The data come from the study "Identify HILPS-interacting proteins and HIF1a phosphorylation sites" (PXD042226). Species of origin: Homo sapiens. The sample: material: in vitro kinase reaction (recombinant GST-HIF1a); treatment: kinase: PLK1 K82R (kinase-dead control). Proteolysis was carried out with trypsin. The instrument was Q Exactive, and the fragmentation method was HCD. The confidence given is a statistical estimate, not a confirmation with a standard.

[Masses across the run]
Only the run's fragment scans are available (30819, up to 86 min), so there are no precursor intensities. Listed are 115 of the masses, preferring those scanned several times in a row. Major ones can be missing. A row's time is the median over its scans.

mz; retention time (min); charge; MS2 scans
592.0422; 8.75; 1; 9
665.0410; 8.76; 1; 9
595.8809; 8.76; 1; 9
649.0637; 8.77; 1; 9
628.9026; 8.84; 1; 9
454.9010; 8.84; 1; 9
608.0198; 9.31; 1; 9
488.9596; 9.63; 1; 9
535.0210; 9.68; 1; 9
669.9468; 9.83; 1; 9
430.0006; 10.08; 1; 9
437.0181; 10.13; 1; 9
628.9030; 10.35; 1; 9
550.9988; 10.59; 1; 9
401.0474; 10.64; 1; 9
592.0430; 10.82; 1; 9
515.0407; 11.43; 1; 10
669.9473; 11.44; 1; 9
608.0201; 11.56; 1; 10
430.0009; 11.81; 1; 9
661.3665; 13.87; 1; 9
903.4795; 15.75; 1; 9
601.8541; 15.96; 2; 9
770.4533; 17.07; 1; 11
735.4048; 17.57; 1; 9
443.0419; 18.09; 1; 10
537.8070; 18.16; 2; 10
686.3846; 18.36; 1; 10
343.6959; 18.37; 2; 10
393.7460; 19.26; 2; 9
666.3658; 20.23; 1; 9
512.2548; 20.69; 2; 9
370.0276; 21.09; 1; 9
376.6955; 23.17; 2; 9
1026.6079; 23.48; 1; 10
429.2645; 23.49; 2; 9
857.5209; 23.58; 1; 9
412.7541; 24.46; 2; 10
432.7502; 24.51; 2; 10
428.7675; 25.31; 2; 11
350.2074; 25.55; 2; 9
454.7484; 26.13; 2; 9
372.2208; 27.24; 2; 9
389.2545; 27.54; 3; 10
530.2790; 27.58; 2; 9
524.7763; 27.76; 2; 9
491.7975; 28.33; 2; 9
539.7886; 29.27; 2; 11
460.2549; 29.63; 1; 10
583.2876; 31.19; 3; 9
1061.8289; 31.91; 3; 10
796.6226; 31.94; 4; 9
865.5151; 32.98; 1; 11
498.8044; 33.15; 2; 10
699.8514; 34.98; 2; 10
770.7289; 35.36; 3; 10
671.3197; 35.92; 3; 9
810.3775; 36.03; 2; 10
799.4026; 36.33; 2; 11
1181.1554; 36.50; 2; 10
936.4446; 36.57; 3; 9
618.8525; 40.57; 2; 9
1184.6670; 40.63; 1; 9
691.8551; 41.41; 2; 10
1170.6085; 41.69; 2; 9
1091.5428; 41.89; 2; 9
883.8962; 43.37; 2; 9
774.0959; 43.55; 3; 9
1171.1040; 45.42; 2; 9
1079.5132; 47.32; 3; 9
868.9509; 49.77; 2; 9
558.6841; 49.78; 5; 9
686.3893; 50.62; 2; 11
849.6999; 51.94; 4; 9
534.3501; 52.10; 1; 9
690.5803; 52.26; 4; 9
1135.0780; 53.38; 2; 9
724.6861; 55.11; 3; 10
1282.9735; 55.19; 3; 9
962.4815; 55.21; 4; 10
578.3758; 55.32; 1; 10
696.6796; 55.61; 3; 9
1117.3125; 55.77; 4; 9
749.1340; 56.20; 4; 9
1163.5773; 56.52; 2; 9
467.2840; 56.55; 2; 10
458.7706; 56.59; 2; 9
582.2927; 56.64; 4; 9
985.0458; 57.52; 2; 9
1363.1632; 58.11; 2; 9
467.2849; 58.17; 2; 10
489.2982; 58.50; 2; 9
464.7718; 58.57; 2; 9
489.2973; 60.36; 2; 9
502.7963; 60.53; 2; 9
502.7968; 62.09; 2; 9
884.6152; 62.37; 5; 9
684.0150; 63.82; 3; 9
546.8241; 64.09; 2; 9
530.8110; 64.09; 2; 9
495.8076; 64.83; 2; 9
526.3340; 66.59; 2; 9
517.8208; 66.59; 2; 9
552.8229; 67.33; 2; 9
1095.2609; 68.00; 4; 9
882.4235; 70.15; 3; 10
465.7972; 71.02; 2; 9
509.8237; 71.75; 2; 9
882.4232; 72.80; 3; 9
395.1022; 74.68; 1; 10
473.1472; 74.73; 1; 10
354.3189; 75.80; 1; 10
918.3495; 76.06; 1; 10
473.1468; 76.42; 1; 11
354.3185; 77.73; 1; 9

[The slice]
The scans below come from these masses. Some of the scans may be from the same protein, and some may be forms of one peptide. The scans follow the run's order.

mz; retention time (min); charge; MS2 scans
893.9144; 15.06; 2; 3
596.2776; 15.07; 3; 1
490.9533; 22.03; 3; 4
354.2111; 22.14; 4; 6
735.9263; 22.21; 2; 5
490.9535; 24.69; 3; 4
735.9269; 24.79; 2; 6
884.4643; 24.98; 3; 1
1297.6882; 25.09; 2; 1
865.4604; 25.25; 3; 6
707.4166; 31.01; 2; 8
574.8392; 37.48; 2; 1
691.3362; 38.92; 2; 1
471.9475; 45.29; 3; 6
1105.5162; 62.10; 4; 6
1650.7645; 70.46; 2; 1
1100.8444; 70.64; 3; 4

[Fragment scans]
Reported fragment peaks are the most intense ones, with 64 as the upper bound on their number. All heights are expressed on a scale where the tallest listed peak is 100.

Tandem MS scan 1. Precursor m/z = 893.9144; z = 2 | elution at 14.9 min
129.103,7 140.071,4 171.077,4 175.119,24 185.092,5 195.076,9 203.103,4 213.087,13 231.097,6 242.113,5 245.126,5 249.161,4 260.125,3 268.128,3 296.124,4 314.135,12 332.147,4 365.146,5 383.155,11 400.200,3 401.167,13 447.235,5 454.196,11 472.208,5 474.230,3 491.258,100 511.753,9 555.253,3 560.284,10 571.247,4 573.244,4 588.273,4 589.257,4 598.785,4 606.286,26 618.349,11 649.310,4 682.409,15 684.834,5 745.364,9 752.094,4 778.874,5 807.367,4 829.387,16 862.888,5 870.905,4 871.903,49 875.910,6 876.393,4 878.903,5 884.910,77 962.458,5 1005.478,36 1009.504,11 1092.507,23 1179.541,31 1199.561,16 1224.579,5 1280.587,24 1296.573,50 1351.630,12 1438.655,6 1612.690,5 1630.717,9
Leading candidate: ETTSATSSPYRDTQSR
Certainty: confident
Protein: Hypoxia-inducible factor 1-alpha (HIF1A, Q16665)
Assigned peaks: 175.12 (y1) | 185.09 (int SP) | 203.10 (a2) | 213.09 (b2-H2O) | 231.10 (b2) | 242.11 (int TSA-H2O) | 245.13 (y2-NH3) | 260.13 (int TSA) | 314.14 (b3-H2O) | 332.15 (b3) | 401.17 (b4-H2O) | 472.21 (b5-H2O) | 474.23 (y4-NH3) | 491.26 (y4) | 511.75 (y8^2+) | 573.24 (b6-H2O) | 588.27 (y5-H2O) | 589.26 (y5-NH3) | 598.79 (y10^2+) | 606.29 (y5) | 649.31 (y11^2+) | 684.83 (y12^2+) | 745.36 (y6-NH3) | 778.87 (y14^2+) | 829.39 (y15^2+) | 884.91 (precursor-H2O^2+) | 1005.48 (y8-NH3) | 1092.51 (y9-NH3) | 1179.54 (y10-NH3) | 1280.59 (y11-NH3) | 1296.57 (b12) | 1351.63 (y12-NH3) | 1438.66 (y13-NH3) | 1612.69 (b15)

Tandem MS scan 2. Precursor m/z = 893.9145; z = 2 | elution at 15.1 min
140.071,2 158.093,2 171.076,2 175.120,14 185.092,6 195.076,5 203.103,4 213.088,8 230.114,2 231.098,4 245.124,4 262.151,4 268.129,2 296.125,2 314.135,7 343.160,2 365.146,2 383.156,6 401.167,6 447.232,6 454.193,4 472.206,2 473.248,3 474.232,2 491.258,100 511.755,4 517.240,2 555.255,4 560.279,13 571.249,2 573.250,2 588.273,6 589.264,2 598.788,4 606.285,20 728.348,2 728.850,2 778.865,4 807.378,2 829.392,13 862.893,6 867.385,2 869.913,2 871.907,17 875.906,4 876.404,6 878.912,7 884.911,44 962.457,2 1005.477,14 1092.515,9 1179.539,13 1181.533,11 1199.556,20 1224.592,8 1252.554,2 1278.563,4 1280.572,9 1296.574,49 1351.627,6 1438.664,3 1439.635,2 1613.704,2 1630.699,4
Same precursor as scan 1 and at about the same time. Shared peaks include that scan's b12, y1, y4, y5, y8^2+, y10^2+, y14^2+ and y15^2+.
Leading candidate: ETTSATSSPYRDTQSR
Certainty: confident
Protein: Hypoxia-inducible factor 1-alpha (HIF1A, Q16665)
Assigned peaks: 158.09 (y1-NH3) | 175.12 (y1) | 185.09 (int SP) | 203.10 (a2) | 213.09 (b2-H2O) | 230.11 (int TQ) | 231.10 (b2) | 245.12 (y2-NH3) | 262.15 (y2) | 314.14 (b3-H2O) | 401.17 (b4-H2O) | 472.21 (b5-H2O) | 473.25 (y4-H2O) | 474.23 (y4-NH3) | 491.26 (y4) | 511.76 (y8^2+) | 573.25 (b6-H2O) | 588.27 (y5-H2O) | 589.26 (y5-NH3) | 598.79 (y10^2+) | 606.29 (y5) | 728.35 (y13^2+) | 728.85 (y13^2+ iso1) | 778.87 (y14^2+) | 829.39 (y15^2+) | 884.91 (precursor-H2O^2+) | 1005.48 (y8-NH3) | 1092.52 (y9-NH3) | 1179.54 (y10-NH3) | 1181.53 (b11) | 1278.56 (b12-H2O) | 1296.57 (b12) | 1351.63 (y12-NH3) | 1438.66 (y13-NH3)

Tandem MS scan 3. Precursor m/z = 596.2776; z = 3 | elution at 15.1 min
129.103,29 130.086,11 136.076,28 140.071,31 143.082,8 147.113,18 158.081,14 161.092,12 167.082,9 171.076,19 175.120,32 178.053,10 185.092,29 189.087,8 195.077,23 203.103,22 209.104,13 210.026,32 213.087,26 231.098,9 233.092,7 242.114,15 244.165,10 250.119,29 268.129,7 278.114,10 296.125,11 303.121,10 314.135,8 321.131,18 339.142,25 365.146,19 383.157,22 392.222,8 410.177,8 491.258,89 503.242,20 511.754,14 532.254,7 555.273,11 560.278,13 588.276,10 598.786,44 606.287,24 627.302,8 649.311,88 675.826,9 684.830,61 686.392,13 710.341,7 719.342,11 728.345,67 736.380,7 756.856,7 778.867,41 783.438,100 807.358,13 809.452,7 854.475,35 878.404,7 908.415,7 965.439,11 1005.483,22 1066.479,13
The same neutral mass as scan 1, in a different charge state and at about the same time. Shared peaks include scan 1's y1, y4, y5, y8^2+, y10^2+, y11^2+, y12^2+ and y14^2+.
Leading candidate: ETTSATSSPYRDTQSR
Certainty: confident
Protein: Hypoxia-inducible factor 1-alpha (HIF1A, Q16665)
Assigned peaks: 136.08 (Imm-Y) | 161.09 (int TS-CO) | 167.08 (int SP-H2O) | 171.08 (int TS-H2O) | 175.12 (y1) | 185.09 (int SP) | 189.09 (int TS) | 203.10 (a2) | 213.09 (b2-H2O) | 231.10 (b2) | 314.14 (b3-H2O) | 491.26 (y4) | 503.24 (y8-NH3^2+) | 511.75 (y8^2+) | 532.25 (int PYRD) | 555.27 (y9^2+) | 588.28 (y5-H2O) | 598.79 (y10^2+) | 606.29 (y5) | 649.31 (y11^2+) | 675.83 (y12-H2O^2+) | 684.83 (y12^2+) | 719.34 (y13-H2O^2+) | 728.35 (y13^2+) | 778.87 (y14^2+) | 908.42 (y7-NH3) | 1005.48 (y8-NH3)

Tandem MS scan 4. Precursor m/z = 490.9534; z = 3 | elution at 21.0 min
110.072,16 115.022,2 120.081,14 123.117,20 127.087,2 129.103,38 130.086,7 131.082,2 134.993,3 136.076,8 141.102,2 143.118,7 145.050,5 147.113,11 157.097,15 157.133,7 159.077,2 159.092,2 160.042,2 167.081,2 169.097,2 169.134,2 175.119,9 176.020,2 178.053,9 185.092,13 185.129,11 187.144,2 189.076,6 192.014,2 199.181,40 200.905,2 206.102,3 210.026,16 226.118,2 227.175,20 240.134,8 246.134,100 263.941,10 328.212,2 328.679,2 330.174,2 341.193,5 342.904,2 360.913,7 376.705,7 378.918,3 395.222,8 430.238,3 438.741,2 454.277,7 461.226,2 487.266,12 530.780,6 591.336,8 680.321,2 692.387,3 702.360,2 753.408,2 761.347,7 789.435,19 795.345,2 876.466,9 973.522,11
Leading candidate: ILIASPSPTHIH[Carbamidomethyl]K
Certainty: fairly confident
Protein: Hypoxia-inducible factor 1-alpha (HIF1A, Q16665)
Assigned peaks: 110.07 (Imm-H) | 129.10 (y1-H2O) | 130.09 (y1-NH3) | 147.11 (y1) | 199.18 (a2) | 227.18 (b2) | 341.19 (y2) | 395.22 (y6^2+) | 438.74 (y7^2+) | 454.28 (y3) | 487.27 (y8^2+) | 530.78 (y9^2+) | 591.34 (y4) | 692.39 (y5) | 789.44 (y6) | 876.47 (y7) | 973.52 (y8)

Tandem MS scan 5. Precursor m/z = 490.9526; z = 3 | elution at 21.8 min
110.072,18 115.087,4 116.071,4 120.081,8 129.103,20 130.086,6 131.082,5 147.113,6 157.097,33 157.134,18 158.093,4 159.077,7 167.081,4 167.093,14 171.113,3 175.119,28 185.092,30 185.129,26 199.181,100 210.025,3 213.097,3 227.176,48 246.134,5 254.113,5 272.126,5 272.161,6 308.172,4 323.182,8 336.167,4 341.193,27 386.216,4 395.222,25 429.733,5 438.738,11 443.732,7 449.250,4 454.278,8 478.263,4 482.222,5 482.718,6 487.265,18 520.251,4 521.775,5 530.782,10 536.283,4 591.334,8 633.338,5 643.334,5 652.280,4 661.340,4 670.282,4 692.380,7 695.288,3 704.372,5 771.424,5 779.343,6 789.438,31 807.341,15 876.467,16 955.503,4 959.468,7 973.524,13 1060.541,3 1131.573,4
The same precursor as scan 4. The peaks in common include that scan's y5, y6, y6^2+, y7, y7^2+, y8, y8^2+ and y9^2+.
Leading candidate: ILIASPSPTHIH[Carbamidomethyl]K
Certainty: fairly confident
Protein: Hypoxia-inducible factor 1-alpha (HIF1A, Q16665)
Assigned peaks: 110.07 (Imm-H) | 129.10 (y1-H2O) | 130.09 (y1-NH3) | 131.08 (int AS-CO) | 147.11 (y1) | 157.10 (int SP-CO) | 157.13 (int IA-CO) | 159.08 (int AS) | 167.08 (int SP-H2O) | 185.09 (int SP) | 185.13 (int IA) | 199.18 (a2) | 227.18 (b2) | 254.11 (int SPS-H2O) | 272.13 (int SPS) | 272.16 (int IAS) | 308.17 (int IH[Carbamidomethyl]) | 323.18 (y2-H2O) | 336.17 (int PTH) | 341.19 (y2) | 386.22 (y6-H2O^2+) | 395.22 (y6^2+) | 429.73 (y7-H2O^2+) | 438.74 (y7^2+) | 449.25 (int PTHI) | 454.28 (y3) | 478.26 (y8-H2O^2+) | 487.27 (y8^2+) | 520.25 (int PSPTH) | 521.78 (y9-H2O^2+) | 530.78 (y9^2+) | 591.33 (y4) | 633.34 (int PSPTHI) | 643.33 (int PTHIH[Carbamidomethyl]) | 692.38 (y5) | 771.42 (y6-H2O) | 789.44 (y6) | 876.47 (y7) | 955.50 (y8-H2O) | 973.52 (y8)

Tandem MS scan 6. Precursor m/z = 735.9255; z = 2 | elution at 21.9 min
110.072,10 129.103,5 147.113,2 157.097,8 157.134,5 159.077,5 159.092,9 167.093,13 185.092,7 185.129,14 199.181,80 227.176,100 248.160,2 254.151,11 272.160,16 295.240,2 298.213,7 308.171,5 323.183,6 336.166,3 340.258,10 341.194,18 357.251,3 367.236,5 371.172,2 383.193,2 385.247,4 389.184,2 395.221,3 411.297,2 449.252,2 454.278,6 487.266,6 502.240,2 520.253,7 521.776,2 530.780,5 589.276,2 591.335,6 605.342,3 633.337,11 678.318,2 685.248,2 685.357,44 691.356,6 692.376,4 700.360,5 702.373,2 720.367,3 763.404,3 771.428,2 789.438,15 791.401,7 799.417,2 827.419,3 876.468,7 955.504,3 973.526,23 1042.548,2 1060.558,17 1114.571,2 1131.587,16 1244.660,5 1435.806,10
The same neutral mass as scan 5, at another charge and at about the same time. Shared peaks include scan 5's y4, y5, y6, y6^2+, y7, y8, y8^2+ and y9^2+.
Leading candidate: ILIASPSPTHIH[Carbamidomethyl]K
Certainty: fairly confident
Protein: Hypoxia-inducible factor 1-alpha (HIF1A, Q16665)
Assigned peaks: 110.07 (Imm-H) | 129.10 (y1-H2O) | 147.11 (y1) | 157.10 (int SP-CO) | 157.13 (int IA-CO) | 159.08 (int AS) | 185.09 (int SP) | 185.13 (int IA) | 199.18 (a2) | 227.18 (b2) | 254.15 (int IAS-H2O) | 272.16 (int IAS) | 298.21 (int LIA) | 308.17 (int IH[Carbamidomethyl]) | 323.18 (y2-H2O) | 336.17 (int PTH) | 340.26 (b3) | 341.19 (y2) | 383.19 (int PSPT) | 385.25 (int LIAS) | 395.22 (y6^2+) | 411.30 (b4) | 449.25 (int PTHI) | 454.28 (y3) | 487.27 (y8^2+) | 520.25 (int PSPTH) | 521.78 (y9-H2O^2+) | 530.78 (y9^2+) | 591.34 (y4) | 633.34 (int PSPTHI) | 692.38 (y5) | 771.43 (y6-H2O) | 789.44 (y6) | 876.47 (y7) | 955.50 (y8-H2O) | 973.53 (y8) | 1042.55 (y9-H2O) | 1060.56 (y9) | 1114.57 (y10-NH3) | 1131.59 (y10) | 1244.66 (y11)

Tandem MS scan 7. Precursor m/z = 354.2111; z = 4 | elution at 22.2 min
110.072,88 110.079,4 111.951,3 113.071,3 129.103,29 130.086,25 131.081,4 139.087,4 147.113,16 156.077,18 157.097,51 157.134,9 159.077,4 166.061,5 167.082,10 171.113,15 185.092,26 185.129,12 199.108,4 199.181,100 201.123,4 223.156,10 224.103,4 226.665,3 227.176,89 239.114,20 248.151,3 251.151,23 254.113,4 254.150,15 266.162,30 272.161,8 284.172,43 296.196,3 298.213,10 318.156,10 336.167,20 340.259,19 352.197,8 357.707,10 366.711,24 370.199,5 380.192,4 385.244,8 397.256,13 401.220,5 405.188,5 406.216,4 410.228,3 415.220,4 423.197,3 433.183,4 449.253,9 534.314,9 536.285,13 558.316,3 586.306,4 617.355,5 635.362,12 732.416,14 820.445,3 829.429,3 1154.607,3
Relative to scan 5, this peptide measures about 57.02 Da lighter. The peaks in common include that scan's b2 and y1. Moved by the same mass: scan 5's y2 to 284.17, y3 to 397.26, y4 to 534.31, y5 to 635.36, y6 to 732.42.
Leading candidate: ILIASPSPTHIHK
Certainty: confident
Protein: Hypoxia-inducible factor 1-alpha (HIF1A, Q16665)
Assigned peaks: 110.07 (Imm-H) | 129.10 (y1-H2O) | 130.09 (y1-NH3) | 131.08 (int AS-CO) | 147.11 (y1) | 157.10 (int SP-CO) | 157.13 (int IA-CO) | 159.08 (int AS) | 167.08 (int SP-H2O) | 171.11 (int PT-CO) | 185.09 (int SP) | 185.13 (int IA) | 199.11 (int PT) | 199.18 (a2) | 223.16 (int HI-CO) | 227.18 (b2) | 239.11 (int TH) | 251.15 (int HI) | 254.15 (int IAS-H2O) | 266.16 (y2-H2O) | 272.16 (int IAS) | 284.17 (y2) | 298.21 (int LIA) | 318.16 (int PTH-H2O) | 336.17 (int PTH) | 340.26 (b3) | 352.20 (int THI) | 357.71 (y6-H2O^2+) | 366.71 (y6^2+) | 385.24 (int LIAS) | 397.26 (y3) | 401.22 (y7-H2O^2+) | 410.23 (y7^2+) | 423.20 (int SPTH) | 449.25 (int PTHI) | 534.31 (y4) | 586.31 (int PTHIH) | 617.36 (y5-H2O) | 635.36 (y5) | 732.42 (y6)

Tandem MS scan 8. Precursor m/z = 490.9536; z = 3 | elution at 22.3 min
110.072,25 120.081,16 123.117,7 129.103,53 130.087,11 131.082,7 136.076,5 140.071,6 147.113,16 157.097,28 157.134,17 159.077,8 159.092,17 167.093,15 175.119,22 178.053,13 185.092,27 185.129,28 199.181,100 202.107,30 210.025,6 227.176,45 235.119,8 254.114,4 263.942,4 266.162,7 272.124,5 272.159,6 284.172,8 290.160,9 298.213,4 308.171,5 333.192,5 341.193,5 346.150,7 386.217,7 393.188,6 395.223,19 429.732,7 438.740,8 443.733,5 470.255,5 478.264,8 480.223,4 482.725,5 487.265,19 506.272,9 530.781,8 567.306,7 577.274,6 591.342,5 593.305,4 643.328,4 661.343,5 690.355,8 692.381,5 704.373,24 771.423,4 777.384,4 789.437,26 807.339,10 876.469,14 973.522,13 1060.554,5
Same precursor as scan 4. A modification may sit on another residue here, which would move the fragments between the two sites. The peaks in common include scan 4's y5, y6, y6^2+, y7, y7^2+, y8, y8^2+ and y9^2+.
Leading candidate: ILIASPSPTH[Carbamidomethyl]IHK
Certainty: tentative
Could also be: ILIASPSPTHIH[Carbamidomethyl]K (doubtful)
Localization is not certain.
Protein: Hypoxia-inducible factor 1-alpha (HIF1A, Q16665), if the peptide is right
Assigned peaks for the leading candidate: 110.07 (Imm-H) | 129.10 (y1-H2O) | 130.09 (y1-NH3) | 131.08 (int AS-CO) | 147.11 (y1) | 157.10 (int SP-CO) | 157.13 (int IA-CO) | 159.08 (int AS) | 185.09 (int SP) | 185.13 (int IA) | 199.18 (a2) | 227.18 (b2) | 254.11 (int SPS-H2O) | 266.16 (y2-H2O) | 272.12 (int SPS) | 272.16 (int IAS) | 284.17 (y2) | 298.21 (int LIA) | 308.17 (int H[Carbamidomethyl]I) | 386.22 (y6-H2O^2+) | 393.19 (int PTH[Carbamidomethyl]) | 395.22 (y6^2+) | 429.73 (y7-H2O^2+) | 438.74 (y7^2+) | 478.26 (y8-H2O^2+) | 480.22 (int SPTH[Carbamidomethyl]) | 487.27 (y8^2+) | 506.27 (int PTH[Carbamidomethyl]I) | 530.78 (y9^2+) | 577.27 (int PSPTH[Carbamidomethyl]) | 591.34 (y4) | 643.33 (int PTH[Carbamidomethyl]IH) | 690.36 (int PSPTH[Carbamidomethyl]I) | 692.38 (y5) | 771.42 (y6-H2O) | 789.44 (y6) | 876.47 (y7) | 973.52 (y8) | 1060.55 (y9)

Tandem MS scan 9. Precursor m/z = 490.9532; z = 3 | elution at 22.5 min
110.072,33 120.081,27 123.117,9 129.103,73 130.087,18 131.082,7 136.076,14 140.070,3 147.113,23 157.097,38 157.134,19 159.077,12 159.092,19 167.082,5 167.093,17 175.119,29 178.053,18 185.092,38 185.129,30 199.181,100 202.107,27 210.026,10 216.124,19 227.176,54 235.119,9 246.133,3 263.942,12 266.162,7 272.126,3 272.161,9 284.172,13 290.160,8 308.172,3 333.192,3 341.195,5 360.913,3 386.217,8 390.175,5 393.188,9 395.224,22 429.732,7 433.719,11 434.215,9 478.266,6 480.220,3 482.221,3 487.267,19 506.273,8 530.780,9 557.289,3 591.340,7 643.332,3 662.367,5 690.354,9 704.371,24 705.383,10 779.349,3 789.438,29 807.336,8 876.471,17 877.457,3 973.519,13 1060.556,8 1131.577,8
The same precursor as scan 4. A modification may sit on another residue here, which would move the fragments between the two sites. Shared peaks include scan 4's y1, y4, y6, y6^2+, y7, y8, y8^2+ and y9^2+.
Leading candidate: ILIASPSPTH[Carbamidomethyl]IHK
Certainty: leaning
Protein: Hypoxia-inducible factor 1-alpha (HIF1A, Q16665), if the peptide is right
Assigned peaks: 110.07 (Imm-H) | 129.10 (y1-H2O) | 130.09 (y1-NH3) | 131.08 (int AS-CO) | 147.11 (y1) | 157.10 (int SP-CO) | 157.13 (int IA-CO) | 159.08 (int AS) | 167.08 (int SP-H2O) | 185.09 (int SP) | 185.13 (int IA) | 199.18 (a2) | 227.18 (b2) | 266.16 (y2-H2O) | 272.13 (int SPS) | 272.16 (int IAS) | 284.17 (y2) | 308.17 (int H[Carbamidomethyl]I) | 386.22 (y6-H2O^2+) | 393.19 (int PTH[Carbamidomethyl]) | 395.22 (y6^2+) | 429.73 (y7-H2O^2+) | 478.27 (y8-H2O^2+) | 480.22 (int SPTH[Carbamidomethyl]) | 487.27 (y8^2+) | 506.27 (int PTH[Carbamidomethyl]I) | 530.78 (y9^2+) | 557.29 (y10-H2O^2+) | 591.34 (y4) | 643.33 (int PTH[Carbamidomethyl]IH) | 690.35 (int PSPTH[Carbamidomethyl]I) | 789.44 (y6) | 876.47 (y7) | 973.52 (y8) | 1060.56 (y9)

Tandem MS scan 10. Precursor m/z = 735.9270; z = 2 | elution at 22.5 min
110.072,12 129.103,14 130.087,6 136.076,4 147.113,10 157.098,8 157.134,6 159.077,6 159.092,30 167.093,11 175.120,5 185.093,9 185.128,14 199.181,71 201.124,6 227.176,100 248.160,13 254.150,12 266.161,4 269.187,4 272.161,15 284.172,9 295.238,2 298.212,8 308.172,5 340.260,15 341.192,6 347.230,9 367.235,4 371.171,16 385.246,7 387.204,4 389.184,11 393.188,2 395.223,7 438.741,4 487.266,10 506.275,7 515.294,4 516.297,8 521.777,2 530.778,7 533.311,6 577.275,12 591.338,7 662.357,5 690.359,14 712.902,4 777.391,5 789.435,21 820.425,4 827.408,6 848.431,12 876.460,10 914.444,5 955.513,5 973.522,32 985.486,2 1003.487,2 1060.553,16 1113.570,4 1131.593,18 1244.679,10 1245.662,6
Same neutral mass as scan 4, in a different charge state. A modification may sit on another residue here, which would move the fragments between the two sites. The peaks in common include that scan's y1, y4, y6, y6^2+, y7^2+, y8, y8^2+ and y9^2+.
Leading candidate: ILIASPSPTH[Carbamidomethyl]IHK
Certainty: leaning
Could also be: ILIASPSPTHIH[Carbamidomethyl]K (doubtful)
Localization is not certain.
Protein: Hypoxia-inducible factor 1-alpha (HIF1A, Q16665), if the peptide is right
Assigned peaks for the leading candidate: 110.07 (Imm-H) | 129.10 (y1-H2O) | 130.09 (y1-NH3) | 147.11 (y1) | 157.10 (int SP-CO) | 157.13 (int IA-CO) | 159.08 (int AS) | 185.09 (int SP) | 185.13 (int IA) | 199.18 (a2) | 227.18 (b2) | 254.15 (int IAS-H2O) | 266.16 (y2-H2O) | 272.16 (int IAS) | 284.17 (y2) | 298.21 (int LIA) | 308.17 (int H[Carbamidomethyl]I) | 340.26 (b3) | 385.25 (int LIAS) | 393.19 (int PTH[Carbamidomethyl]) | 395.22 (y6^2+) | 438.74 (y7^2+) | 487.27 (y8^2+) | 506.28 (int PTH[Carbamidomethyl]I) | 521.78 (y9-H2O^2+) | 530.78 (y9^2+) | 577.28 (int PSPTH[Carbamidomethyl]) | 591.34 (y4) | 690.36 (int PSPTH[Carbamidomethyl]I) | 789.44 (y6) | 955.51 (y8-H2O) | 973.52 (y8) | 1060.55 (y9) | 1131.59 (y10) | 1244.68 (y11)

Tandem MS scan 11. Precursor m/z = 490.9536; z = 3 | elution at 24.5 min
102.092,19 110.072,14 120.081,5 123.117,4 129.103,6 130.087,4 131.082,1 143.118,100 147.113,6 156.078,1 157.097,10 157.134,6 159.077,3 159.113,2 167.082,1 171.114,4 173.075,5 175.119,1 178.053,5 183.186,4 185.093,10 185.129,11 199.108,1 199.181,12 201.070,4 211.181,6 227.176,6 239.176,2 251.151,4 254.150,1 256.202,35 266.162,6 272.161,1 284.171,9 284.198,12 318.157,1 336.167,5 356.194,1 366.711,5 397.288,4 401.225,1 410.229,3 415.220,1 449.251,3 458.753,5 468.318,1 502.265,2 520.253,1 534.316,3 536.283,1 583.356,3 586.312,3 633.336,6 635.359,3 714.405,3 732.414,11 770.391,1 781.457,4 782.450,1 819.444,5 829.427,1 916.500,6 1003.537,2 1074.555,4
Against scan 7, this peptide measures about 57.02 Da heavier. Shared peaks include that scan's y1, y2, y4, y5, y6, y6^2+ and y7^2+. Shifted by that mass: scan 7's b2 to 284.20, b3 to 397.29.
Leading candidate: [Carbamidomethyl]-ILIASPSPTHIHK
Certainty: fairly confident
Protein: Hypoxia-inducible factor 1-alpha (HIF1A, Q16665)
Assigned peaks: 110.07 (Imm-H) | 129.10 (y1-H2O) | 130.09 (y1-NH3) | 131.08 (int AS-CO) | 143.12 (a1) | 147.11 (y1) | 157.10 (int SP-CO) | 157.13 (int IA-CO) | 159.08 (int AS) | 167.08 (int SP-H2O) | 171.11 (b1) | 185.09 (int SP) | 185.13 (int IA) | 199.11 (int PT) | 199.18 (int LI-CO) | 227.18 (int LI) | 251.15 (int HI) | 254.15 (int IAS-H2O) | 256.20 (a2) | 266.16 (y2-H2O) | 272.16 (int IAS) | 284.17 (y2) | 284.20 (b2) | 318.16 (int PTH-H2O) | 336.17 (int PTH) | 366.71 (y6^2+) | 397.29 (b3) | 401.23 (y7-H2O^2+) | 410.23 (y7^2+) | 449.25 (int PTHI) | 458.75 (y8^2+) | 468.32 (b4) | 502.27 (y9^2+) | 520.25 (int PSPTH) | 534.32 (y4) | 586.31 (int PTHIH) | 633.34 (int PSPTHI) | 635.36 (y5) | 714.41 (y6-H2O) | 732.41 (y6) | 819.44 (y7) | 916.50 (y8) | 1003.54 (y9) | 1074.56 (y10)

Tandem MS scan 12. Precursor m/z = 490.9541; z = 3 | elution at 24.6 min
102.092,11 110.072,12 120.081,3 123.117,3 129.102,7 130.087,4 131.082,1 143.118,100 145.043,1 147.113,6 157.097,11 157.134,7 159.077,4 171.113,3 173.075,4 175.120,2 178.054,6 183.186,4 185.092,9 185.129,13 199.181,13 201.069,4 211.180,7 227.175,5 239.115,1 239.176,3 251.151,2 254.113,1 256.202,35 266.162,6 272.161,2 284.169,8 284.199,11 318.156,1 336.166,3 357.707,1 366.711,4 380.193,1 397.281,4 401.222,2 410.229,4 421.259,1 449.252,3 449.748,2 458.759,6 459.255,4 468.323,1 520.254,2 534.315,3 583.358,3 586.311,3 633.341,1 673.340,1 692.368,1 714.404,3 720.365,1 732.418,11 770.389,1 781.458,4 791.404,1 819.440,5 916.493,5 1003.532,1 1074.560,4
The same precursor as scan 11 and at about the same time. The peaks in common include scan 11's y6, y6^2+, y7, y7^2+, y8, y8^2+, y9 and y10.
Leading candidate: [Carbamidomethyl]-ILIASPSPTHIHK
Certainty: fairly confident
Protein: Hypoxia-inducible factor 1-alpha (HIF1A, Q16665)
Assigned peaks: 110.07 (Imm-H) | 129.10 (y1-H2O) | 130.09 (y1-NH3) | 131.08 (int AS-CO) | 143.12 (a1) | 147.11 (y1) | 157.10 (int SP-CO) | 157.13 (int IA-CO) | 159.08 (int AS) | 171.11 (b1) | 185.09 (int SP) | 185.13 (int IA) | 199.18 (int LI-CO) | 227.18 (int LI) | 239.12 (int TH) | 251.15 (int HI) | 256.20 (a2) | 266.16 (y2-H2O) | 272.16 (int IAS) | 284.17 (y2) | 284.20 (b2) | 318.16 (int PTH-H2O) | 336.17 (int PTH) | 357.71 (y6-H2O^2+) | 366.71 (y6^2+) | 397.28 (b3) | 401.22 (y7-H2O^2+) | 410.23 (y7^2+) | 449.25 (int PTHI) | 449.75 (y8-H2O^2+) | 458.76 (y8^2+) | 468.32 (b4) | 520.25 (int PSPTH) | 534.32 (y4) | 586.31 (int PTHIH) | 633.34 (int PSPTHI) | 714.40 (y6-H2O) | 732.42 (y6) | 819.44 (y7) | 916.49 (y8) | 1003.53 (y9) | 1074.56 (y10)

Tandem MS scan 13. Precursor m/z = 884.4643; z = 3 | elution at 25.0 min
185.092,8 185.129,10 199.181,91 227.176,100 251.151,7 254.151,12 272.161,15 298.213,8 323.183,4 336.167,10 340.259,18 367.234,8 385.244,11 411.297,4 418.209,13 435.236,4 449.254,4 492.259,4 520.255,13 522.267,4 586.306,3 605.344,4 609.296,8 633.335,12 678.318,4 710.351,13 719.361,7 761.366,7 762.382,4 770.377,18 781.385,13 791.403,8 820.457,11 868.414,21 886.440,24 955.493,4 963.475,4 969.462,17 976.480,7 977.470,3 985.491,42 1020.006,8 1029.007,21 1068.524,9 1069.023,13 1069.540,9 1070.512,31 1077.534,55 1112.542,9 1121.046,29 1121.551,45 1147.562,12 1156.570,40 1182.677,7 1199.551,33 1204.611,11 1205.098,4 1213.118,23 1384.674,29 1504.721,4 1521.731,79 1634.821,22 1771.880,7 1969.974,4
Compared with scan 4, the neutral mass is about 1180.53 Da heavier. Shared peaks include that scan's b2. Shifted by that mass, divided by the ion's charge: that scan's y2 to 1521.73 (y13 here), y3 to 1634.82 (y14 here), y4 to 1771.88 (y15 here), y6 to 1969.97 (y17 here), y6^2+ to 985.49 (y17^2+ here).
Leading candidate: ILIASPSPTHIHK[Carbamidomethyl]ETTSATSSPYR
Certainty: leaning
Could also be: ILIASPSPTHIH[Carbamidomethyl]KETTSATSSPYR (doubtful)
Localization is not certain.
Protein: Hypoxia-inducible factor 1-alpha (HIF1A, Q16665)
Assigned peaks for the leading candidate: 185.09 (int SP) | 185.13 (int IA) | 199.18 (a2) | 227.18 (b2) | 251.15 (int HI) | 254.15 (int IAS-H2O) | 272.16 (int IAS) | 298.21 (int LIA) | 323.18 (int HK[Carbamidomethyl]) | 336.17 (int PTH) | 340.26 (b3) | 385.24 (int LIAS) | 411.30 (b4) | 418.21 (y3-NH3) | 435.24 (y3) | 449.25 (int PTHI) | 520.26 (int PSPTH) | 522.27 (y4) | 586.31 (int PTHIH) | 609.30 (y5) | 633.34 (int PSPTHI) | 710.35 (y6) | 761.37 (y13^2+) | 781.39 (y7) | 868.41 (y8) | 886.44 (y15^2+) | 969.46 (y9) | 976.48 (y17-H2O^2+) | 985.49 (y17^2+) | 1020.01 (y18-H2O^2+) | 1029.01 (y18^2+) | 1068.52 (y19-H2O^2+) | 1069.02 (y19-NH3^2+) | 1070.51 (y10) | 1077.53 (y19^2+) | 1112.54 (y20-NH3^2+) | 1121.05 (y20^2+) | 1121.55 (y20^2+ iso1) | 1147.56 (y21-H2O^2+) | 1156.57 (y21^2+) | 1199.55 (y11) | 1213.12 (y22^2+) | 1384.67 (y12) | 1521.73 (y13) | 1634.82 (y14) | 1771.88 (y15) | 1969.97 (y17)

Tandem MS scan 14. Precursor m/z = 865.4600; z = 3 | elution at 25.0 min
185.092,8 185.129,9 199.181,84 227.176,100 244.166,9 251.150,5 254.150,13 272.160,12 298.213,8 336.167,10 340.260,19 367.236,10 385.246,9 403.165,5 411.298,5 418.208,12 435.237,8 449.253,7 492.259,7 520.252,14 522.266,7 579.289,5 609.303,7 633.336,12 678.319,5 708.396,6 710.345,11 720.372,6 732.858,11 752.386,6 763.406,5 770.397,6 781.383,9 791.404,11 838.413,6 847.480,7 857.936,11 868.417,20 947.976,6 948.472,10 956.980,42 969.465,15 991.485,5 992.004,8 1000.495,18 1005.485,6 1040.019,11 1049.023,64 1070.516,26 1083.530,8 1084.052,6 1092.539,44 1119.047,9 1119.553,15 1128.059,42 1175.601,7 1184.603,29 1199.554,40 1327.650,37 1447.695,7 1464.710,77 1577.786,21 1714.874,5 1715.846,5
Relative to scan 4, this peptide measures about 1123.52 Da heavier. Recurring here: scan 4's b2. Moved by the same mass, divided by the ion's charge: that scan's y2 to 1464.71 (y13 here), y3 to 1577.79 (y14 here), y6^2+ to 956.98 (y17^2+ here), y7^2+ to 1000.50 (y18^2+ here), y8^2+ to 1049.02 (y19^2+ here).
Leading candidate: ILIASPSPTHIHKETTSATSSPYR
Certainty: confident
Protein: Hypoxia-inducible factor 1-alpha (HIF1A, Q16665)
Assigned peaks: 185.09 (int SP) | 185.13 (int IA) | 199.18 (a2) | 227.18 (b2) | 251.15 (int HI) | 254.15 (int IAS-H2O) | 272.16 (int IAS) | 298.21 (int LIA) | 336.17 (int PTH) | 340.26 (b3) | 385.25 (int LIAS) | 411.30 (b4) | 418.21 (y3-NH3) | 435.24 (y3) | 449.25 (int PTHI) | 520.25 (int PSPTH) | 522.27 (y4) | 609.30 (y5) | 633.34 (int PSPTHI) | 710.35 (y6) | 732.86 (y13^2+) | 781.38 (y7) | 857.94 (y15^2+) | 868.42 (y8) | 947.98 (y17-H2O^2+) | 948.47 (y17-NH3^2+) | 956.98 (y17^2+) | 969.47 (y9) | 991.49 (y18-H2O^2+) | 1000.50 (y18^2+) | 1040.02 (y19-H2O^2+) | 1049.02 (y19^2+) | 1070.52 (y10) | 1083.53 (y20-H2O^2+) | 1092.54 (y20^2+) | 1119.05 (y21-H2O^2+) | 1119.55 (y21-NH3^2+) | 1128.06 (y21^2+) | 1175.60 (y22-H2O^2+) | 1184.60 (y22^2+) | 1199.55 (y11) | 1327.65 (y12) | 1447.70 (y13-NH3) | 1464.71 (y13) | 1577.79 (y14)

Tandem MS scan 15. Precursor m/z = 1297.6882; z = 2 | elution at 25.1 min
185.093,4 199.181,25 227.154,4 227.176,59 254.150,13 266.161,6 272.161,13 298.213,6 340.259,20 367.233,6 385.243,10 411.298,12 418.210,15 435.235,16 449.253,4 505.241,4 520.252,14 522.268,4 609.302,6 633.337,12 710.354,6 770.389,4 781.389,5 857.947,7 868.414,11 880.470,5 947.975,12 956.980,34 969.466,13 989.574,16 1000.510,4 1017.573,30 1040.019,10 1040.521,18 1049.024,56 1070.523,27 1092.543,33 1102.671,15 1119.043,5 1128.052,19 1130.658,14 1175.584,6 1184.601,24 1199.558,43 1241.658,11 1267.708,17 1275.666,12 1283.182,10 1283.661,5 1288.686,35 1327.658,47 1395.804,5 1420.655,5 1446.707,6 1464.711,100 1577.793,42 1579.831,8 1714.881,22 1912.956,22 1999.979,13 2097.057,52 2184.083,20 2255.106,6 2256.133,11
The same neutral mass as scan 14, at another charge and at about the same time. The peaks in common include scan 14's y13, y14, y17^2+, y18^2+, y19^2+, y20^2+, y21^2+ and y22^2+.
Leading candidate: ILIASPSPTHIHKETTSATSSPYR
Certainty: confident
Protein: Hypoxia-inducible factor 1-alpha (HIF1A, Q16665)
Assigned peaks: 185.09 (int SP) | 199.18 (a2) | 227.18 (b2) | 254.15 (int IAS-H2O) | 266.16 (int HK) | 272.16 (int IAS) | 298.21 (int LIA) | 340.26 (b3) | 385.24 (int LIAS) | 411.30 (b4) | 418.21 (y3-NH3) | 435.24 (y3) | 449.25 (int PTHI) | 505.24 (y4-NH3) | 520.25 (int PSPTH) | 522.27 (y4) | 609.30 (y5) | 633.34 (int PSPTHI) | 710.35 (y6) | 781.39 (y7) | 868.41 (y8) | 947.98 (y17-H2O^2+) | 956.98 (y17^2+) | 969.47 (y9) | 989.57 (a10) | 1000.51 (y18^2+) | 1017.57 (b10) | 1040.02 (y19-H2O^2+) | 1040.52 (y19-NH3^2+) | 1049.02 (y19^2+) | 1070.52 (y10) | 1092.54 (y20^2+) | 1102.67 (a11) | 1119.04 (y21-H2O^2+) | 1128.05 (y21^2+) | 1130.66 (b11) | 1175.58 (y22-H2O^2+) | 1184.60 (y22^2+) | 1199.56 (y11) | 1267.71 (b12) | 1288.69 (precursor-H2O^2+) | 1327.66 (y12) | 1395.80 (b13) | 1446.71 (y13-H2O) | 1464.71 (y13) | 1577.79 (y14) | 1912.96 (y17) | 1999.98 (y18) | 2097.06 (y19) | 2184.08 (y20) | 2255.11 (y21)

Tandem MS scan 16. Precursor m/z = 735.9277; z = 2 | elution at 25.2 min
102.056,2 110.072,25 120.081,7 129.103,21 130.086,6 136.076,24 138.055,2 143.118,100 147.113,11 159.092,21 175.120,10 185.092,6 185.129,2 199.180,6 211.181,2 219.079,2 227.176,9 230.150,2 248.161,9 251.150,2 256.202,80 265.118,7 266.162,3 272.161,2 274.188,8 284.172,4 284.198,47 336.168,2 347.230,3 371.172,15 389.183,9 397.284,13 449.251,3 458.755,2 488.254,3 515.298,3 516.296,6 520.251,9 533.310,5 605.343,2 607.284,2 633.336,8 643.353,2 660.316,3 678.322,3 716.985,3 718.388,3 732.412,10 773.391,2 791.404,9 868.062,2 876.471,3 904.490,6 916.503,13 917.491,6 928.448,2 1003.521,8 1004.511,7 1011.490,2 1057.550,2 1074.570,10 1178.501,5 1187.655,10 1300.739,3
The same neutral mass as scan 12, at another charge. Shared peaks include that scan's b3, y1, y2, y6, y8, y8^2+, y9 and y10.
Leading candidate: [Carbamidomethyl]-ILIASPSPTHIHK
Certainty: fairly confident
Protein: Hypoxia-inducible factor 1-alpha (HIF1A, Q16665)
Assigned peaks: 110.07 (Imm-H) | 129.10 (y1-H2O) | 130.09 (y1-NH3) | 143.12 (a1) | 147.11 (y1) | 185.09 (int SP) | 185.13 (int IA) | 199.18 (int LI-CO) | 227.18 (int LI) | 251.15 (int HI) | 256.20 (a2) | 266.16 (y2-H2O) | 272.16 (int IAS) | 284.17 (y2) | 284.20 (b2) | 336.17 (int PTH) | 397.28 (b3) | 449.25 (int PTHI) | 458.76 (y8^2+) | 520.25 (int PSPTH) | 633.34 (int PSPTHI) | 732.41 (y6) | 916.50 (y8) | 1003.52 (y9) | 1057.55 (y10-NH3) | 1074.57 (y10) | 1300.74 (y12)

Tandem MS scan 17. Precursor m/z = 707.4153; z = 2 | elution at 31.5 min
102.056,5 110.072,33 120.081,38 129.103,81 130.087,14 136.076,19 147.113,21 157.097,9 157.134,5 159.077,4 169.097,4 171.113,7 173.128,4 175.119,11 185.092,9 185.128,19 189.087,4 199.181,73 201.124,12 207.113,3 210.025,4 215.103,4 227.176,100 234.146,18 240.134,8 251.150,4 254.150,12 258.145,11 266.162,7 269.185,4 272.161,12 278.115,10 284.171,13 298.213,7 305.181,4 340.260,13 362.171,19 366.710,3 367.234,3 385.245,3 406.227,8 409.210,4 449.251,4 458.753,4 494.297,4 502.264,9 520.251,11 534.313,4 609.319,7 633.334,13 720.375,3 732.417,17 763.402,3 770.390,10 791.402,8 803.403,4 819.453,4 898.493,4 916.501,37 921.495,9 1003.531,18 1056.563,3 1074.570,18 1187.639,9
Same neutral mass as scan 7, in a different charge state, but 9 min later. The peaks in common include that scan's b2, b3, y1, y2, y4, y6 and y6^2+.
Leading candidate: ILIASPSPTHIHK
Certainty: confident
Protein: Hypoxia-inducible factor 1-alpha (HIF1A, Q16665)
Assigned peaks: 110.07 (Imm-H) | 129.10 (y1-H2O) | 130.09 (y1-NH3) | 147.11 (y1) | 157.10 (int SP-CO) | 157.13 (int IA-CO) | 159.08 (int AS) | 185.09 (int SP) | 185.13 (int IA) | 199.18 (a2) | 227.18 (b2) | 251.15 (int HI) | 254.15 (int IAS-H2O) | 266.16 (y2-H2O) | 272.16 (int IAS) | 284.17 (y2) | 298.21 (int LIA) | 340.26 (b3) | 366.71 (y6^2+) | 385.25 (int LIAS) | 449.25 (int PTHI) | 458.75 (y8^2+) | 502.26 (y9^2+) | 520.25 (int PSPTH) | 534.31 (y4) | 633.33 (int PSPTHI) | 732.42 (y6) | 819.45 (y7) | 898.49 (y8-H2O) | 916.50 (y8) | 1003.53 (y9) | 1056.56 (y10-H2O) | 1074.57 (y10) | 1187.64 (y11)

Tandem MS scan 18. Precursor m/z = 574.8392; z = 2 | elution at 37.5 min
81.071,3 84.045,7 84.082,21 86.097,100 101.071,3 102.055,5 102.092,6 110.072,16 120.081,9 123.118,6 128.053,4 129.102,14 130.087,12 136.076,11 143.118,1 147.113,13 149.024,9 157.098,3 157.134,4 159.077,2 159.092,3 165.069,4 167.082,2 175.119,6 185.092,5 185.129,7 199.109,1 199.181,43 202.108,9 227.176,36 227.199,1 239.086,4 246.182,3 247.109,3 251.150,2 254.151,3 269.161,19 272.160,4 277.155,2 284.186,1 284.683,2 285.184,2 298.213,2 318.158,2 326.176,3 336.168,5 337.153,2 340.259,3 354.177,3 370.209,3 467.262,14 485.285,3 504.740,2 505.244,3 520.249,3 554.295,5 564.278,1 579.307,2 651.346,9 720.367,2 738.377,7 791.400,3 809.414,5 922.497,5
Against scan 7, this peptide measures about 265.15 Da lighter. The peaks in common include that scan's b2 and b3. Moved by the same mass: scan 7's y4 to 269.16 (y2 here), y5 to 370.21 (y3 here), y6 to 467.26 (y4 here).
Leading candidate: ILIASPSPTHI
Certainty: confident
Protein: Hypoxia-inducible factor 1-alpha (HIF1A, Q16665)
Assigned peaks: 86.10 (Imm-L/I) | 110.07 (Imm-H) | 157.10 (int SP-CO) | 157.13 (int IA-CO) | 159.08 (int AS) | 167.08 (int SP-H2O) | 185.09 (int SP) | 185.13 (int IA) | 199.11 (int PT) | 199.18 (a2) | 227.18 (b2) | 251.15 (y2-H2O) | 254.15 (int IAS-H2O) | 269.16 (y2) | 272.16 (int IAS) | 298.21 (int LIA) | 318.16 (int PTH-H2O) | 326.18 (y6^2+) | 336.17 (int PTH) | 340.26 (b3) | 370.21 (y3) | 467.26 (y4) | 520.25 (int PSPTH) | 554.30 (y5) | 651.35 (y6) | 720.37 (y7-H2O) | 738.38 (y7) | 791.40 (y8-H2O) | 809.41 (y8) | 922.50 (y9)

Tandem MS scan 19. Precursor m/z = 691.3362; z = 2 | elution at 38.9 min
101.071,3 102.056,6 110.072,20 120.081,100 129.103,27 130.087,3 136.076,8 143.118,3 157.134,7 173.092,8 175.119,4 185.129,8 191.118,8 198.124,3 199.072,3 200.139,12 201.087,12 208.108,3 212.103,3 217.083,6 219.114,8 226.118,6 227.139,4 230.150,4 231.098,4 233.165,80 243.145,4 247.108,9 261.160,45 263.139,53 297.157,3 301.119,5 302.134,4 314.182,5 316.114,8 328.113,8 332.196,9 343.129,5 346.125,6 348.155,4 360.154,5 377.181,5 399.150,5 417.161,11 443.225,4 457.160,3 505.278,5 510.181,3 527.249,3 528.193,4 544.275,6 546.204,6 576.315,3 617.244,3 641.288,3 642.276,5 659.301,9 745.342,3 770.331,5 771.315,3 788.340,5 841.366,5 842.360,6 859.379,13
Leading candidate: LFAEDTEAKNPF
Certainty: confident
Protein: Hypoxia-inducible factor 1-alpha (HIF1A, Q16665)
Assigned peaks: 102.06 (Imm-E) | 120.08 (Imm-F) | 173.09 (int AE-CO) | 191.12 (int FA-CO) | 199.07 (int DT-H2O) | 200.14 (int AK) | 201.09 (int AE) | 212.10 (int NP) | 217.08 (int DT) | 219.11 (int FA) | 231.10 (int TE) | 233.17 (a2) | 243.15 (int KN) | 261.16 (b2) | 263.14 (y2) | 302.13 (int TEA) | 314.18 (int AKN) | 316.11 (int AED) | 328.11 (int EDT-H2O) | 332.20 (b3) | 346.13 (int EDT) | 348.16 (int FAE) | 360.15 (y3-NH3) | 377.18 (y3) | 417.16 (int AEDT) | 443.23 (b4-H2O) | 505.28 (y4) | 576.32 (y5) | 659.30 (b6-H2O) | 788.34 (b7-H2O) | 859.38 (b8-H2O)

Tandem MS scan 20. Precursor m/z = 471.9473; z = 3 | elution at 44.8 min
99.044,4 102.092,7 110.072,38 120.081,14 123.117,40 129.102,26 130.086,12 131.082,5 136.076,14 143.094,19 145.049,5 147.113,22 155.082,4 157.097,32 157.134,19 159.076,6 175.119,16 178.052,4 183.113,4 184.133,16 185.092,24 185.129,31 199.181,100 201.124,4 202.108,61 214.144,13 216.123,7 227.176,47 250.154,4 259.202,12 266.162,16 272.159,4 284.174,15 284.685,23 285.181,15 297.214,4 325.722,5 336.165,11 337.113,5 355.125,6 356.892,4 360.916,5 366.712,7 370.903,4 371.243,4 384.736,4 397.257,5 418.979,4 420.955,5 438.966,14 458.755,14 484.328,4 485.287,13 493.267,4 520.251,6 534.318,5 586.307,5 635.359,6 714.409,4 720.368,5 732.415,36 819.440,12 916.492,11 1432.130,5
Same neutral mass as scan 17, at another charge, but 13 min later. The peaks in common include scan 17's y1, y2, y4, y6, y6^2+, y7, y8 and y8^2+.
Leading candidate: ILIASPSPTHIHK
Certainty: confident
Protein: Hypoxia-inducible factor 1-alpha (HIF1A, Q16665)
Assigned peaks: 110.07 (Imm-H) | 129.10 (y1-H2O) | 130.09 (y1-NH3) | 147.11 (y1) | 199.18 (a2) | 227.18 (b2) | 266.16 (y2-H2O) | 272.16 (int IAS) | 284.17 (y2) | 336.17 (int PTH) | 366.71 (y6^2+) | 397.26 (y3) | 458.76 (y8^2+) | 493.27 (y9-H2O^2+) | 520.25 (int PSPTH) | 534.32 (y4) | 586.31 (int PTHIH) | 635.36 (y5) | 714.41 (y6-H2O) | 732.42 (y6) | 819.44 (y7) | 916.49 (y8)

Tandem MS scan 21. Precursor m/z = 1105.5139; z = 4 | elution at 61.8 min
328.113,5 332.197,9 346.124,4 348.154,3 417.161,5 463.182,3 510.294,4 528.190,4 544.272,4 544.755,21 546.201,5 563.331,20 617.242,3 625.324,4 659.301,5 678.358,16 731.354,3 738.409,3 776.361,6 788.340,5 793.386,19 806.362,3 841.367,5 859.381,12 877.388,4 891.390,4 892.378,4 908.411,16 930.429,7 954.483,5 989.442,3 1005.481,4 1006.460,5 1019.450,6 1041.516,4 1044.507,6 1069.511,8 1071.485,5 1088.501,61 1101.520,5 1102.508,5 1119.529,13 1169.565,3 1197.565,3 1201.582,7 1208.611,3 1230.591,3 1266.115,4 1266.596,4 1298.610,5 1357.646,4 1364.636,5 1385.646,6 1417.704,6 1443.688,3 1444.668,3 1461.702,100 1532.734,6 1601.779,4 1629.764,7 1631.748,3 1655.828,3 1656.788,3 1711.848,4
Leading candidate: not identified

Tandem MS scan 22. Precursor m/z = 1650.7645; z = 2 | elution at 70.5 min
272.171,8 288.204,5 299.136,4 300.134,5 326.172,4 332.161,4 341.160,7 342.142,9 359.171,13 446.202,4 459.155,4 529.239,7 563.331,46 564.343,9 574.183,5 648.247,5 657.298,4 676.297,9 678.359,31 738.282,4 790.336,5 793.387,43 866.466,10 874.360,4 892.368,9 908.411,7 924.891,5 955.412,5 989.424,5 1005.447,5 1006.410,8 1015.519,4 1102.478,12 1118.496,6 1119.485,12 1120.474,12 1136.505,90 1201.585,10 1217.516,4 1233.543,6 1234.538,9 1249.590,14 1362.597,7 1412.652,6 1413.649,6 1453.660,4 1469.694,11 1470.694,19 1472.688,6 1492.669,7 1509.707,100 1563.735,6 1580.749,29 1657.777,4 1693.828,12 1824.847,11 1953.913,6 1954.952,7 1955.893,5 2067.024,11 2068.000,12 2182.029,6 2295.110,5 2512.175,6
Leading candidate: NPFSTQDTDLDLEMLAPYIPMDDDFQLR
Certainty: confident
Protein: Hypoxia-inducible factor 1-alpha (HIF1A, Q16665)
Assigned peaks: 288.20 (y2) | 332.16 (int PFS) | 341.16 (b3-H2O) | 342.14 (b3-NH3) | 359.17 (b3) | 446.20 (b4) | 459.16 (int PMDD) | 529.24 (b5-H2O) | 563.33 (y4) | 574.18 (int PMDDD) | 657.30 (b6-H2O) | 676.30 (int PFSTQD) | 678.36 (y5) | 790.34 (b7) | 793.39 (y6) | 874.36 (b8-NH3) | 908.41 (y7) | 1006.41 (b9) | 1102.48 (b10-NH3) | 1118.50 (y9-H2O) | 1119.49 (b10) | 1136.51 (y9) | 1234.54 (b11) | 1249.59 (y10) | 1412.65 (y11) | 1413.65 (y11 iso1) | 1492.67 (y12-NH3) | 1509.71 (y12) | 1563.74 (y13-NH3) | 1580.75 (y13) | 1693.83 (y14) | 1824.85 (y15) | 1953.91 (y16) | 2182.03 (y18) | 2295.11 (y19)

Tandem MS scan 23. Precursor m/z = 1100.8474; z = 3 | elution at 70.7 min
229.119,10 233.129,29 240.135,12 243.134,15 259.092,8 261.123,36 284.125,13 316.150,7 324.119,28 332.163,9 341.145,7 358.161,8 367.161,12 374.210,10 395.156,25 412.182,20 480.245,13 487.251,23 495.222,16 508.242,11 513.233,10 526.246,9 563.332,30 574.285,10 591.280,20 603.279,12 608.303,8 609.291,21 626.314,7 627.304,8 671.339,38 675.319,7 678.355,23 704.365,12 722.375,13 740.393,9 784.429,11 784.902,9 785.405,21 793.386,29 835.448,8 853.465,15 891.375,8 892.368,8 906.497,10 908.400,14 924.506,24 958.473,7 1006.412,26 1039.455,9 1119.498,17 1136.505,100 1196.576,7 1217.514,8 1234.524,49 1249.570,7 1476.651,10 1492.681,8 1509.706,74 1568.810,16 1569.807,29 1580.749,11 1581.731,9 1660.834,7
The same neutral mass as scan 22, at another charge and at about the same time. Recurring here: that scan's b10, b11, y4, y5, y6, y9, y12 and y13.
Leading candidate: NPFSTQDTDLDLEMLAPYIPMDDDFQLR
Certainty: confident
Protein: Hypoxia-inducible factor 1-alpha (HIF1A, Q16665)
Assigned peaks: 332.16 (int PFS) | 358.16 (int DLE) | 374.21 (int PYI) | 563.33 (y4) | 675.32 (b6) | 678.36 (y5) | 793.39 (y6) | 891.38 (b8) | 1006.41 (b9) | 1039.46 (y8) | 1119.50 (b10) | 1136.51 (y9) | 1196.58 (y20-H2O^2+) | 1234.52 (b11) | 1476.65 (b13) | 1492.68 (y12-NH3) | 1509.71 (y12) | 1580.75 (y13)

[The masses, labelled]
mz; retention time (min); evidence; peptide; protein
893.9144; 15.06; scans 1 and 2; ETTSATSSPYRDTQSR; HIF1A
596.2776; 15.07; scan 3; ETTSATSSPYRDTQSR; HIF1A
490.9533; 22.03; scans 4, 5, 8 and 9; ILIASPSPTHIH[Carbamidomethyl]K; HIF1A
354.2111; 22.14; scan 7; ILIASPSPTHIHK; HIF1A
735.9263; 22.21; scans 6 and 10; ILIASPSPTHIH[Carbamidomethyl]K; HIF1A
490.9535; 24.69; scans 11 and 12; [Carbamidomethyl]-ILIASPSPTHIHK; HIF1A
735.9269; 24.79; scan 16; [Carbamidomethyl]-ILIASPSPTHIHK; HIF1A
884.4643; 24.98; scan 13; ILIASPSPTHIHK[Carbamidomethyl]ETTSATSSPYR (site uncertain); HIF1A
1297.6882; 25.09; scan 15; ILIASPSPTHIHKETTSATSSPYR; HIF1A
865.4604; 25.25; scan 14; ILIASPSPTHIHKETTSATSSPYR; HIF1A
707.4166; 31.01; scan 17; ILIASPSPTHIHK; HIF1A
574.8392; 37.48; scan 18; ILIASPSPTHI; HIF1A
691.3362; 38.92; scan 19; LFAEDTEAKNPF; HIF1A
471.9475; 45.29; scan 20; ILIASPSPTHIHK; HIF1A
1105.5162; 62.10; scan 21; unknown; -
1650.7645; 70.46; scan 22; NPFSTQDTDLDLEMLAPYIPMDDDFQLR; HIF1A
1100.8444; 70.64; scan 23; NPFSTQDTDLDLEMLAPYIPMDDDFQLR; HIF1A

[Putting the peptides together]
- Scans 1, 2, 3, 4, 5, 6, 7, 11, 12, 13, 14, 15, 16, 17, 18, 19, 20, 22 and 23: 6 peptides of Hypoxia-inducible factor 1-alpha (HIF1A, Q16665). These scans cover residues 539-575 and 637-665 of its 826 residues. Scans 8, 9 and 10 may belong here too.